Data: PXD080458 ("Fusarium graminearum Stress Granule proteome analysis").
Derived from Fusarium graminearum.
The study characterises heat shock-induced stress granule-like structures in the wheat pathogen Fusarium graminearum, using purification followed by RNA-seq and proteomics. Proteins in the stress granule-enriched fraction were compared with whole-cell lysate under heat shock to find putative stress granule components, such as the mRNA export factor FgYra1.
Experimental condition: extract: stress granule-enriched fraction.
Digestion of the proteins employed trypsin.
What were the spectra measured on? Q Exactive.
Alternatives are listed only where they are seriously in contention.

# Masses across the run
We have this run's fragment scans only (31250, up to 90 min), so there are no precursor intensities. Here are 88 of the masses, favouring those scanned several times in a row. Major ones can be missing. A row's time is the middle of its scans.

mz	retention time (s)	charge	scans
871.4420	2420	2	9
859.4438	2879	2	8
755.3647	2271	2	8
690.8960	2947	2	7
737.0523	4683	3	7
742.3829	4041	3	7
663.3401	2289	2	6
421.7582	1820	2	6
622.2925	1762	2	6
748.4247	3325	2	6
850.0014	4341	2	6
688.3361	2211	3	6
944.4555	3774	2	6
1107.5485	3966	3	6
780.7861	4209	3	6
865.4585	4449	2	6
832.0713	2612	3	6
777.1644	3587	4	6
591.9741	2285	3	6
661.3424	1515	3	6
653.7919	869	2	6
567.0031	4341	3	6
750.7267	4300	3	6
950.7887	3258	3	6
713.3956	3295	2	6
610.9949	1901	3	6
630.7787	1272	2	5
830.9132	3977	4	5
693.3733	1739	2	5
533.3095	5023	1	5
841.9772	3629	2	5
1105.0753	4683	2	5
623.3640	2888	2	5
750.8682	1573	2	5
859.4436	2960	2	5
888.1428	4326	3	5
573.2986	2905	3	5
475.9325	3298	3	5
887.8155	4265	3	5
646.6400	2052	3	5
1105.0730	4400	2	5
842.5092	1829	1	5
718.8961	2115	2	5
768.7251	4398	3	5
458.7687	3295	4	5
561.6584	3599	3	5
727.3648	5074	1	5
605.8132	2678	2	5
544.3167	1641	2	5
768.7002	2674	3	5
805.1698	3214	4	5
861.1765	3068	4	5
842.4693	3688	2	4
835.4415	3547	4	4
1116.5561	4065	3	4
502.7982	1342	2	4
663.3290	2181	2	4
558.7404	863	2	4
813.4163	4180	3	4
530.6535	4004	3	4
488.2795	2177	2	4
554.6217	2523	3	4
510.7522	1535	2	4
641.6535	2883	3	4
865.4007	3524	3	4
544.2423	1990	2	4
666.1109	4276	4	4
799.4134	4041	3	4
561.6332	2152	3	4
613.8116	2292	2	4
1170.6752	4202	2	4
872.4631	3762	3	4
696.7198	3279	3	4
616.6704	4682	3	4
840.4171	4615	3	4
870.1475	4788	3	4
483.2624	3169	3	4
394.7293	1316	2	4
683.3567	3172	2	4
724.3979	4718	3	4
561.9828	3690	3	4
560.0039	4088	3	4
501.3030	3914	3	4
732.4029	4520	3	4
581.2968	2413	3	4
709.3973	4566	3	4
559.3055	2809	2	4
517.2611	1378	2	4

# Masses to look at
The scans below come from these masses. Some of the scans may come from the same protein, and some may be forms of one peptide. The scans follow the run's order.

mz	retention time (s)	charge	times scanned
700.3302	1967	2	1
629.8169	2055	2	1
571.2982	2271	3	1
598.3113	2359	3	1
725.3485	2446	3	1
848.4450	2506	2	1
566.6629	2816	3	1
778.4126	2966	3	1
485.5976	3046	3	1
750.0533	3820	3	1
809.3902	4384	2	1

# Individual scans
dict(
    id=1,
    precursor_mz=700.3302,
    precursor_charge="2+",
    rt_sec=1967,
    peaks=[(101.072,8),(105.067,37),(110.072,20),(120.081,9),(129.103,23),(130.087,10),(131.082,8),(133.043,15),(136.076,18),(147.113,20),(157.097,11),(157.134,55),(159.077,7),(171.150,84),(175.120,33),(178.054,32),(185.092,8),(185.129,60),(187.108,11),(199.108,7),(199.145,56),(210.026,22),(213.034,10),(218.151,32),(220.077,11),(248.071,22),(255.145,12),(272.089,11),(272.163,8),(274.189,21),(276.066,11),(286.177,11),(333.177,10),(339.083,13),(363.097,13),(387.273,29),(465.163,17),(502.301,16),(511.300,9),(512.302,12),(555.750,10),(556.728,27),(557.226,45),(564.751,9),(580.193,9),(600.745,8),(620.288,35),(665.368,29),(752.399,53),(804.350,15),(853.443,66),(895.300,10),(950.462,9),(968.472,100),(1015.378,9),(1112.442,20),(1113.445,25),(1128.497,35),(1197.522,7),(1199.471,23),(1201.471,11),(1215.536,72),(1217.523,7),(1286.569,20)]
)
Fragment matches: internal-AS-CO at 131.08, imm(C(cam)) at 133.04, imm(Y) at 136.08, a2 at 157.13, internal-AS at 159.08, y1 at 175.12, b2 at 185.13, internal-SC(cam)-CO at 220.08, internal-SC(cam) at 248.07, b3 at 272.16, y2 at 274.19, internal-C(cam)D at 276.07, internal-SC(cam)D at 363.10, y3 at 387.27, y4 at 502.30, y9-H2O++ at 555.75, y9++ at 564.75, y5 at 665.37, y6 at 752.40, y7 at 853.44, y8-H2O at 950.46, y8 at 968.47, y9 at 1128.50, y10-H2O at 1197.52, y10 at 1215.54, y11 at 1286.57
Sequence: LASC(cam)DTSYDIVR
Confidence: high, 99%
From: NADP-dependent oxidoreductase domain-containing protein (FUG_LOCUS145305, A0A4E9DX86, Gibberella zeae)

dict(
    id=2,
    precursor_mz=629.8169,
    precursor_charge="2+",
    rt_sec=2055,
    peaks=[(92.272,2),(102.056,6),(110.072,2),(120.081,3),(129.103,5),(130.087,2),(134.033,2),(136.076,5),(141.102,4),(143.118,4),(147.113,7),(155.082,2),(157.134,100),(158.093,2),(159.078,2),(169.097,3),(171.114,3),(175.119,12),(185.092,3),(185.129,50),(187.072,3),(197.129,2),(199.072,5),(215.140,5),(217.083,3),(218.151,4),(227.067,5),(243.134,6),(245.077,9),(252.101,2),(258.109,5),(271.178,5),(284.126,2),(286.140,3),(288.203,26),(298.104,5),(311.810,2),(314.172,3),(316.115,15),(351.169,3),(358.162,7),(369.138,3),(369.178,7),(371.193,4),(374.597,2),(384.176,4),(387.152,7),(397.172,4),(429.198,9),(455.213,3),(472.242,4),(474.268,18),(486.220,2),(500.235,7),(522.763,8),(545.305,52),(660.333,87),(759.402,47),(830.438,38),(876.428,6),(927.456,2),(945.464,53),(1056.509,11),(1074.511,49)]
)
Fragment matches: imm(E) at 102.06, internal-AV-CO at 143.12, a2 at 157.13, y1-NH3 at 158.09, internal-DA-CO at 159.08, internal-AV at 171.11, y1 at 175.12, b2 at 185.13, internal-DA at 187.07, internal-LE-CO at 215.14, internal-ED-CO at 217.08, internal-ED-H2O at 227.07, internal-LE at 243.13, internal-ED at 245.08, internal-AGE at 258.11, y2-NH3 at 271.18, internal-DAV at 286.14, y2 at 288.20, internal-EDA-H2O at 298.10, b3 at 314.17, internal-EDA at 316.12, internal-LED at 358.16, internal-AGEI at 371.19, b4 at 429.20, a5 at 472.24, y4 at 474.27, b5 at 500.24, y5 at 545.31, y6 at 660.33, y7 at 759.40, y8 at 830.44, y9-H2O at 927.46, y9 at 945.46, y10 at 1074.51
Sequence: ALEDAVDAGEIR
Confidence: high, 99%
From: NADP-dependent oxidoreductase domain-containing protein (FUG_LOCUS145305, A0A4E9DX86, Gibberella zeae)

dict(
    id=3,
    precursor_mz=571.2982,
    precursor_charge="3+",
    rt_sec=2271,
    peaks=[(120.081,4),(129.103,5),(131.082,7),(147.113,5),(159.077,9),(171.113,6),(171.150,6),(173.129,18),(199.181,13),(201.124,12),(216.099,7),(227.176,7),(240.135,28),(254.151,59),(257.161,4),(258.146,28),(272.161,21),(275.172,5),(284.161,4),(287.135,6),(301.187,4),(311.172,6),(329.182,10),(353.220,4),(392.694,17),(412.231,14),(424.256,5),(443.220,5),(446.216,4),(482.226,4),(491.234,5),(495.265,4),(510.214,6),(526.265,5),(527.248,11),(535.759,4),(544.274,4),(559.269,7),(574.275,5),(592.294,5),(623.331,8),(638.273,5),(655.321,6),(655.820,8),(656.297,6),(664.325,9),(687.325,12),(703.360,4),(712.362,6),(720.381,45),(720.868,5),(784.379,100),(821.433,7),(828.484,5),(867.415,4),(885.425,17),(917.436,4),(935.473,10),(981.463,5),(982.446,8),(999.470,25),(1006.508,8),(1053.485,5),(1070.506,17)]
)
Fragment matches: y1-H2O at 129.10, a2 at 131.08, y1 at 147.11, b2 at 159.08, internal-LG at 171.11, internal-SI-CO at 173.13, internal-IL-CO at 199.18, internal-SI at 201.12, internal-NT at 216.10, internal-IL at 227.18, b3-H2O at 254.15, y2-H2O at 257.16, y2-NH3 at 258.15, b3 at 272.16, y2 at 275.17, internal-ANT at 287.14, internal-GSLA at 329.18, y7++ at 392.69, y3 at 412.23, b5-H2O at 424.26, y8++ at 443.22, y9-H2O++ at 491.23, y4-CH4SO at 495.27, internal-PGAM(ox)H at 510.21, y10-NH3++ at 527.25, y10++ at 535.76, y4 at 559.27, y11++ at 592.29, y6-CH4SO at 623.33, internal-PGAM(ox)HQ at 638.27, y13-H2O++ at 655.32, y13-H2O++ iso1 at 655.82, y13++ at 664.33, y6 at 687.33, y7-CH4SO at 720.38, y14++ at 720.87, y7 at 784.38, y8-CH4SO at 821.43, y8-H2O at 867.42, y8 at 885.43, y9-CH4SO at 935.47, y9-H2O at 981.46, y9-NH3 at 982.45, y9 at 999.47, y10-CH4SO at 1006.51, y10-NH3 at 1053.49, y10 at 1070.51
Sequence: ASILGSLANTPGAM(ox)HQK
Confidence: high, 98%
From: Calcineurin-like phosphoesterase domain-containing protein (FUG_LOCUS477413, A0A4E9EHX9, Gibberella zeae)

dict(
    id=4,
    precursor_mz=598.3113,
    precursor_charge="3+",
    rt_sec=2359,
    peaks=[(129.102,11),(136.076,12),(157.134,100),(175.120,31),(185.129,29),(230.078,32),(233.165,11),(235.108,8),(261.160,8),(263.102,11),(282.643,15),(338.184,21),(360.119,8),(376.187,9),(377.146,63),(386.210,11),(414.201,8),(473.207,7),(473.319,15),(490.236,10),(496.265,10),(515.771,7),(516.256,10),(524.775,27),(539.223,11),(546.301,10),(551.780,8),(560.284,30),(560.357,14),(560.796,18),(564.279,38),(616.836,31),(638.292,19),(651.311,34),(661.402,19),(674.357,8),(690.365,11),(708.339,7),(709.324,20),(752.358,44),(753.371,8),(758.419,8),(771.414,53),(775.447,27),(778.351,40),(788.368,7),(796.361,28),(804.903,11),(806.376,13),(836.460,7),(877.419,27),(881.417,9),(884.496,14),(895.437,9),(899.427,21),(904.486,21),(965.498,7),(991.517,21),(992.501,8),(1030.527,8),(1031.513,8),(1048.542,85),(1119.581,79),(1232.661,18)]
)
Fragment matches: a2 at 157.13, y1 at 175.12, b2 at 185.13, internal-ND at 230.08, internal-FL-CO at 233.17, internal-DF-CO at 235.11, internal-FL at 261.16, internal-DF at 263.10, internal-DFL at 376.19, internal-NDF at 377.15, b4 at 414.20, y4 at 473.32, y9++ at 496.27, y10-H2O++ at 515.77, y10-NH3++ at 516.26, y10++ at 524.78, y11-NH3++ at 551.78, y11++ at 560.28, y5 at 560.36, y12++ at 616.84, y6 at 661.40, b6 at 674.36, y13++ at 690.37, y7-NH3 at 758.42, y7 at 775.45, y15++ at 804.90, y8 at 904.49, y9 at 991.52, y10-H2O at 1030.53, y10-NH3 at 1031.51, y10 at 1048.54, y11 at 1119.58, y12 at 1232.66
Sequence: AINDFLAGSENTSGLKR
Confidence: high, 99%
From: NADP-dependent oxidoreductase domain-containing protein (FUG_LOCUS145305, A0A4E9DX86, Gibberella zeae)
Likely also present: DGTAHGVASVFTSPEYR (3+, m/z 598.62): y2 at 338.18, b6 at 539.22, y4 at 564.28, b7 at 638.29, y5 at 651.31, b8 at 709.32, y6 at 752.36, b9 at 796.36, y7 at 899.43

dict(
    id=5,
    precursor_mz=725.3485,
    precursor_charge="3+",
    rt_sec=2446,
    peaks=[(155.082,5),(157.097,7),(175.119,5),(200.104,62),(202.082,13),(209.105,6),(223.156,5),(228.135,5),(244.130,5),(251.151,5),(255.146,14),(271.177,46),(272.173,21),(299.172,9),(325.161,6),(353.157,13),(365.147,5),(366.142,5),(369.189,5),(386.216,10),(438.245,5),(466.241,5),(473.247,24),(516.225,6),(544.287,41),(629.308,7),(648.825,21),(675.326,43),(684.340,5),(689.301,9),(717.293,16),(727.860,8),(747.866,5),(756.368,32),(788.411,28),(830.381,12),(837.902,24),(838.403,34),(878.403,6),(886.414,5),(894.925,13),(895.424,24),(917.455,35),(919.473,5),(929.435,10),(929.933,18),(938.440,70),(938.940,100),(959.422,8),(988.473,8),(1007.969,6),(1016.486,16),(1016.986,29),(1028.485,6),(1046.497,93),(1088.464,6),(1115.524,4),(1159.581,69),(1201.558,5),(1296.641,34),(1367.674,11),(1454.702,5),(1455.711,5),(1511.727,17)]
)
Fragment matches: internal-GV at 157.10, y1 at 175.12, b3 at 200.10, internal-SN at 202.08, internal-AH at 209.11, internal-HI-CO at 223.16, internal-AGV at 228.14, internal-GVS at 244.13, internal-HI at 251.15, y2-NH3 at 255.15, a4 at 271.18, y2 at 272.17, b4 at 299.17, internal-GSAH at 353.16, internal-SNY at 365.15, y3-NH3 at 369.19, y3 at 386.22, y4 at 473.25, y5 at 544.29, y11++ at 648.83, y6 at 675.33, y12++ at 684.34, y13++ at 727.86, y14++ at 756.37, y7 at 788.41, y15++ at 837.90, y15++ iso1 at 838.40, b10 at 878.40, b18++ at 894.93, b18++ iso1 at 895.42, y8 at 917.46, y17-H2O++ at 929.44, y17-NH3++ at 929.93, y17++ at 938.44, y17++ iso1 at 938.94, y19-NH3++ at 1007.97, y19++ at 1016.49, y19++ iso1 at 1016.99, y9-H2O at 1028.49, y9 at 1046.50, y10 at 1159.58, y11 at 1296.64, y12 at 1367.67, y13 at 1454.70, y13 iso1 at 1455.71, y14 at 1511.73
Sequence: AAGVSNYGSAHIEELMASNPR
Confidence: high, 99%
From: NADP-dependent oxidoreductase domain-containing protein (FUG_LOCUS145305, A0A4E9DX86, Gibberella zeae)

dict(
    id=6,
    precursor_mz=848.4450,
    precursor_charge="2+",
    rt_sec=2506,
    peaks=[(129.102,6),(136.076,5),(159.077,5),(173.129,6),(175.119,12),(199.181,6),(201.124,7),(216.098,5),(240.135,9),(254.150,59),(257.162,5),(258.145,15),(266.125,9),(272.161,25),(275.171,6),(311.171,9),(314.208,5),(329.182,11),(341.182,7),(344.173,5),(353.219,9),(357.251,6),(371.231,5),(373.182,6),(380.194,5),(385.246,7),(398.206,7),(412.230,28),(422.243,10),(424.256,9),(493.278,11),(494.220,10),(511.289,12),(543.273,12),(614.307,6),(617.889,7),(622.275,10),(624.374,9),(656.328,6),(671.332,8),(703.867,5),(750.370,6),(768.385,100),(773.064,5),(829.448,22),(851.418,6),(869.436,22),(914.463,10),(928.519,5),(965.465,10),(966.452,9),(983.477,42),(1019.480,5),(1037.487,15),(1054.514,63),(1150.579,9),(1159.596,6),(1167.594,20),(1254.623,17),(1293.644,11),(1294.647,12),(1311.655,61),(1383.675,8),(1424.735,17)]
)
Compared with scan 3, this peptide measures about 16.00 Da lighter. Recurring here: scan 3's b2, b3, y2 and y3. Moved by the same mass: that scan's y4 to 543.27, y6 to 671.33, y7 to 768.39, y8 to 869.44, y9 to 983.48.
Fragment matches: y1-H2O at 129.10, b2 at 159.08, internal-SI-CO at 173.13, internal-SI at 201.12, internal-NT at 216.10, b3-H2O at 254.15, y2-H2O at 257.16, y2-NH3 at 258.15, internal-HQ at 266.13, b3 at 272.16, y2 at 275.17, internal-SIL at 314.21, internal-GSLA at 329.18, a4 at 357.25, internal-SILG at 371.23, b4 at 385.25, y3 at 412.23, b5-H2O at 424.26, internal-PGAMH at 494.22, b6-H2O at 511.29, y4 at 543.27, y5 at 614.31, internal-PGAMHQ at 622.28, b7-H2O at 624.37, y13++ at 656.33, y6 at 671.33, y14-H2O++ at 703.87, y7 at 768.39, y8-H2O at 851.42, y8 at 869.44, b10 at 928.52, y9-H2O at 965.47, y9-NH3 at 966.45, y9 at 983.48, y10-NH3 at 1037.49, y10 at 1054.51, y11-NH3 at 1150.58, y11 at 1167.59, y12 at 1254.62, y13-H2O at 1293.64, y13-H2O iso1 at 1294.65, y13 at 1311.66, y14 at 1424.74
Sequence: ASILGSLANTPGAMHQK
Confidence: high, 99%
From: Calcineurin-like phosphoesterase domain-containing protein (FUG_LOCUS477413, A0A4E9EHX9, Gibberella zeae)

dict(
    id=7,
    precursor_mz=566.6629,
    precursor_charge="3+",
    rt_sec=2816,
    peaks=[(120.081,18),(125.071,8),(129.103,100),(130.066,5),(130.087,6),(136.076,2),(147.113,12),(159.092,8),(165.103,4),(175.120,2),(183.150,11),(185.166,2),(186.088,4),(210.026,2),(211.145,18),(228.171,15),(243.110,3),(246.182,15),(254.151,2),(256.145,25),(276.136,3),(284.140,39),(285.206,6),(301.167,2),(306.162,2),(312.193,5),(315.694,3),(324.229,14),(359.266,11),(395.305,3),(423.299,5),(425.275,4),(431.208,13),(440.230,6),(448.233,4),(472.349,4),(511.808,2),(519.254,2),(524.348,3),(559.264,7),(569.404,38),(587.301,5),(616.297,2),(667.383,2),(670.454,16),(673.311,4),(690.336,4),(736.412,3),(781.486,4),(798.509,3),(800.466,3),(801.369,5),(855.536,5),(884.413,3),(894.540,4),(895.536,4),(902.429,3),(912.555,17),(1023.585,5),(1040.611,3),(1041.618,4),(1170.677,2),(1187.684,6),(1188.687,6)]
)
Fragment matches: imm(F) at 120.08, y1-H2O at 129.10, y1-NH3 at 130.09, y1 at 147.11, imm(W) at 159.09, b2-NH3 at 211.15, b2 at 228.17, internal-QGG at 243.11, y2 at 246.18, y5++ at 285.21, internal-TPL at 312.19, internal-PLI at 324.23, y3 at 359.27, internal-PLIV at 423.30, internal-TPLI at 425.28, internal-PWF at 431.21, y4 at 472.35, y10-H2O++ at 511.81, internal-PWFQ at 559.26, y5 at 569.40, y6 at 670.45, internal-PWFQGG at 673.31, y7-NH3 at 781.49, y7 at 798.51, y8 at 855.54, y9-H2O at 894.54, y9-NH3 at 895.54, y9 at 912.56, y10-NH3 at 1023.59, y10 at 1040.61, y10 iso1 at 1041.62, y11 at 1187.68, y11 iso1 at 1188.69
Sequence: VKPWFQGGQTPLIVK
Confidence: high, 99%
From: Calcineurin-like phosphoesterase domain-containing protein (FUG_LOCUS477413, A0A4E9EHX9, Gibberella zeae)

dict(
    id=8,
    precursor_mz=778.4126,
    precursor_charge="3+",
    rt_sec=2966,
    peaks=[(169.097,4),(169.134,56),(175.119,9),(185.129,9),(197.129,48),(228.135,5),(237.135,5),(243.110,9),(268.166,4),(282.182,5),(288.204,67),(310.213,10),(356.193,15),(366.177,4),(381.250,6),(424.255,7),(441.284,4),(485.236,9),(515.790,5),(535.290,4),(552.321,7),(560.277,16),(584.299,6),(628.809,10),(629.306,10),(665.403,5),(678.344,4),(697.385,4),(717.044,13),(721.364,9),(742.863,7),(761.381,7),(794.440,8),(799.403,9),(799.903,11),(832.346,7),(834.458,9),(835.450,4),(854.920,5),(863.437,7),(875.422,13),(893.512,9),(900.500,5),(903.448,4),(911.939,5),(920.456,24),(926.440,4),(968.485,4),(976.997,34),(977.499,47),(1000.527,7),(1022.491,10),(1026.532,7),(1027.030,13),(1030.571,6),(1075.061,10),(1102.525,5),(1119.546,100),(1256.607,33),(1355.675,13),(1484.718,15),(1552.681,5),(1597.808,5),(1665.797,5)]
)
Fragment matches: internal-AP at 169.10, internal-PV-CO at 169.13, y1 at 175.12, b2 at 185.13, internal-PV at 197.13, internal-IN at 228.14, internal-VH at 237.14, internal-NQ at 243.11, internal-APV at 268.17, b3 at 282.18, y2 at 288.20, internal-PVI at 310.21, internal-INQ at 356.19, internal-EVH at 366.18, b4 at 381.25, internal-PVIN at 424.26, internal-NQIE at 485.24, y9++ at 560.28, y10++ at 628.81, y10++ iso1 at 629.31, internal-PVINQI at 665.40, y11++ at 678.34, y18+++ at 717.04, y12++ at 742.86, y6 at 761.38, y13++ at 799.40, y13++ iso1 at 799.90, y14-NH3++ at 854.92, y14++ at 863.44, y7 at 875.42, y15-NH3++ at 911.94, y15++ at 920.46, y16-NH3++ at 968.49, y16++ at 977.00, y16++ iso1 at 977.50, y8 at 1022.49, y17++ at 1026.53, y17++ iso1 at 1027.03, y18++ at 1075.06, y9-NH3 at 1102.53, y9 at 1119.55, y10 at 1256.61, y11 at 1355.68, y12 at 1484.72, y13 at 1597.81
Sequence: IAPVINQIEVHPFNTQEDIR
Confidence: high, 99%
From: NADP-dependent oxidoreductase domain-containing protein (FUG_LOCUS145305, A0A4E9DX86, Gibberella zeae)

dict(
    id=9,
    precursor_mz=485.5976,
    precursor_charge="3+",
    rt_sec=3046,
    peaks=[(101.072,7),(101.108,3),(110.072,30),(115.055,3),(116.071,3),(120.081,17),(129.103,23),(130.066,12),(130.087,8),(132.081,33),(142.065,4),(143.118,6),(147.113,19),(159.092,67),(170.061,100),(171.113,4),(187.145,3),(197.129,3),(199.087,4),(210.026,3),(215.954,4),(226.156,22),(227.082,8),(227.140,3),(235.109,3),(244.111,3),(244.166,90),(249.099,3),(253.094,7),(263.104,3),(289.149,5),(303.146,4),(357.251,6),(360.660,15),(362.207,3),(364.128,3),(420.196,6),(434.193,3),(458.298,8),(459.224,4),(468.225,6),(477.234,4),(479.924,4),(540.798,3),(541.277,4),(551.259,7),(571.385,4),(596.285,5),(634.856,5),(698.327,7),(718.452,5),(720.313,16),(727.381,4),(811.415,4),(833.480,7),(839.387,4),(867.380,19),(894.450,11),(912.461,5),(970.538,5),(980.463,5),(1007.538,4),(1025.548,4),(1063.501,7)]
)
Fragment matches: imm(Q) at 101.07, imm(K) at 101.11, imm(H) at 110.07, imm(F) at 120.08, y1-H2O at 129.10, y1-NH3 at 130.09, internal-GL-CO at 143.12, y1 at 147.11, imm(W) at 159.09, internal-GL at 171.11, y2-H2O at 226.16, y2-NH3 at 227.14, internal-DF-CO at 235.11, b2 at 244.11, y2 at 244.17, internal-HD at 253.09, internal-DF at 263.10, b5-NH3++ at 303.15, y3 at 357.25, b6-NH3++ at 360.66, internal-FIT at 362.21, b7-NH3++ at 434.19, y4 at 458.30, b4-NH3 at 468.23, internal-DFIT at 477.23, prec-NH3+++ at 479.92, y9-H2O++ at 540.80, y5 at 571.39, y11++ at 634.86, y6 at 718.45, b6-NH3 at 720.31, y7 at 833.48, b7-NH3 at 867.38, y8 at 970.54, b8-NH3 at 980.46
Sequence: WGLQHDFITLPK
Confidence: high, 99%
From: NADP-dependent oxidoreductase domain-containing protein (FUG_LOCUS145305, A0A4E9DX86, Gibberella zeae)

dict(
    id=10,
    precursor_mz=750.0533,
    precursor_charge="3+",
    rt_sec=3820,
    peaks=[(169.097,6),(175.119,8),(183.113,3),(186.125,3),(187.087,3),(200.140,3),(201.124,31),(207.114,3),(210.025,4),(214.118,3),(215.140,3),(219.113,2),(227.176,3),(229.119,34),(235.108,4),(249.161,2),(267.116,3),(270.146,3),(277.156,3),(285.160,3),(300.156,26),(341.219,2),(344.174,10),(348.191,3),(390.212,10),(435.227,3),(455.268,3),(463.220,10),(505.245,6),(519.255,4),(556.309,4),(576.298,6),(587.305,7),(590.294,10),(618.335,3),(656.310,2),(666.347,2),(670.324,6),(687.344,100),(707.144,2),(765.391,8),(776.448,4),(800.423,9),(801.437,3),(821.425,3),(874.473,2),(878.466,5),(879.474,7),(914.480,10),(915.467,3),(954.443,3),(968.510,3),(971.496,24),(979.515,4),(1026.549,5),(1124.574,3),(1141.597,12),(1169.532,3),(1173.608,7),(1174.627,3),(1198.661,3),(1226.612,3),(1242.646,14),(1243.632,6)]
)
Fragment matches: internal-PA at 169.10, y1 at 175.12, a2 at 201.12, internal-AY-CO at 207.11, internal-TI at 215.14, b2 at 229.12, internal-AY at 235.11, internal-YL-CO at 249.16, internal-YL at 277.16, b3 at 300.16, y6++ at 344.17, internal-LAY at 348.19, y3 at 390.21, a4 at 435.23, b4 at 463.22, y4 at 519.26, b5 at 576.30, y5 at 590.29, y6-NH3 at 670.32, y6 at 687.34, y7 at 800.42, y8 at 914.48, y9 at 971.50, y11-NH3 at 1124.57, y11 at 1141.60, y12 at 1242.65
Sequence: DLAYLSETITGLGNLPAESQR
Confidence: high, 99%
From: Calcineurin-like phosphoesterase domain-containing protein (FUG_LOCUS477413, A0A4E9EHX9, Gibberella zeae)

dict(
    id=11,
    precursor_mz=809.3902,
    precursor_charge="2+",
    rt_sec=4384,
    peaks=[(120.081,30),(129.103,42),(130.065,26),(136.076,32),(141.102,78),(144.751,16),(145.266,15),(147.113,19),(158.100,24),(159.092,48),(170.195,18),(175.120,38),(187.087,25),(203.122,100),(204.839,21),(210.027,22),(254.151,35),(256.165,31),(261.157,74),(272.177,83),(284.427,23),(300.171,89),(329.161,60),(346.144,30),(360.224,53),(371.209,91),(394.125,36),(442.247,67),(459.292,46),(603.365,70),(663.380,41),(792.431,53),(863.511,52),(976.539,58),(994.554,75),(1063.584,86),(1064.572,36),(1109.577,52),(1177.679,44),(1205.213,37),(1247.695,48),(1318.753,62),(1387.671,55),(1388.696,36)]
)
Fragment matches: imm(F) at 120.08, imm(Y) at 136.08, y1 at 175.12, a2 at 203.12, b3 at 346.14, internal-DYD at 394.13, y5 at 603.37, y7 at 863.51, y8 at 994.55, y9 at 1109.58, y11 at 1387.67
Sequence: MVDYDMFLPFLAR
Confidence: fairly high, 95%
From: Calcineurin-like phosphoesterase domain-containing protein (FUG_LOCUS477413, A0A4E9EHX9, Gibberella zeae)
Likely also present: LWAALSALEGFVVNK (2+, m/z 809.45): y1 at 147.11, y2 at 261.16, b2 at 300.17, y3 at 360.22, b3 at 371.21, b4 at 442.25, y4 at 459.29, y6 at 663.38, y7 at 792.43, y9 at 976.54, y10 at 1063.58, y12 at 1247.70

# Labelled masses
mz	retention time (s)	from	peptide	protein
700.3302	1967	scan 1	LASC(cam)DTSYDIVR	NADP-dependent oxidoreductase domain-containing protein (A0A4E9DX86)
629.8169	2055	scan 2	ALEDAVDAGEIR	NADP-dependent oxidoreductase domain-containing protein (A0A4E9DX86)
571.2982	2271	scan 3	ASILGSLANTPGAM(ox)HQK	Calcineurin-like phosphoesterase domain-containing protein (A0A4E9EHX9)
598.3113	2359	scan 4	AINDFLAGSENTSGLKR	NADP-dependent oxidoreductase domain-containing protein (A0A4E9DX86)
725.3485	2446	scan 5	AAGVSNYGSAHIEELMASNPR	NADP-dependent oxidoreductase domain-containing protein (A0A4E9DX86)
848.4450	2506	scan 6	ASILGSLANTPGAMHQK	Calcineurin-like phosphoesterase domain-containing protein (A0A4E9EHX9)
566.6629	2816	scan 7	VKPWFQGGQTPLIVK	Calcineurin-like phosphoesterase domain-containing protein (A0A4E9EHX9)
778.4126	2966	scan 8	IAPVINQIEVHPFNTQEDIR	NADP-dependent oxidoreductase domain-containing protein (A0A4E9DX86)
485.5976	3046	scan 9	WGLQHDFITLPK	NADP-dependent oxidoreductase domain-containing protein (A0A4E9DX86)
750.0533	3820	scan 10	DLAYLSETITGLGNLPAESQR	Calcineurin-like phosphoesterase domain-containing protein (A0A4E9EHX9)
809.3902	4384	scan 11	MVDYDMFLPFLAR	Calcineurin-like phosphoesterase domain-containing protein (A0A4E9EHX9)

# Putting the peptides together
- Scans 1, 2, 4, 5, 8 and 9: 6 peptides of NADP-dependent oxidoreductase domain-containing protein (FUG_LOCUS145305, A0A4E9DX86, Gibberella zeae). These scans cover residues 746-762, 771-782, 818-870 and 915-926 of its 969 residues.
- Scans 3, 6, 7, 10 and 11: 4 peptides of Calcineurin-like phosphoesterase domain-containing protein (FUG_LOCUS477413, A0A4E9EHX9, Gibberella zeae). These scans cover residues 61-73, 174-194, 317-333 and 361-375 of its 573 residues.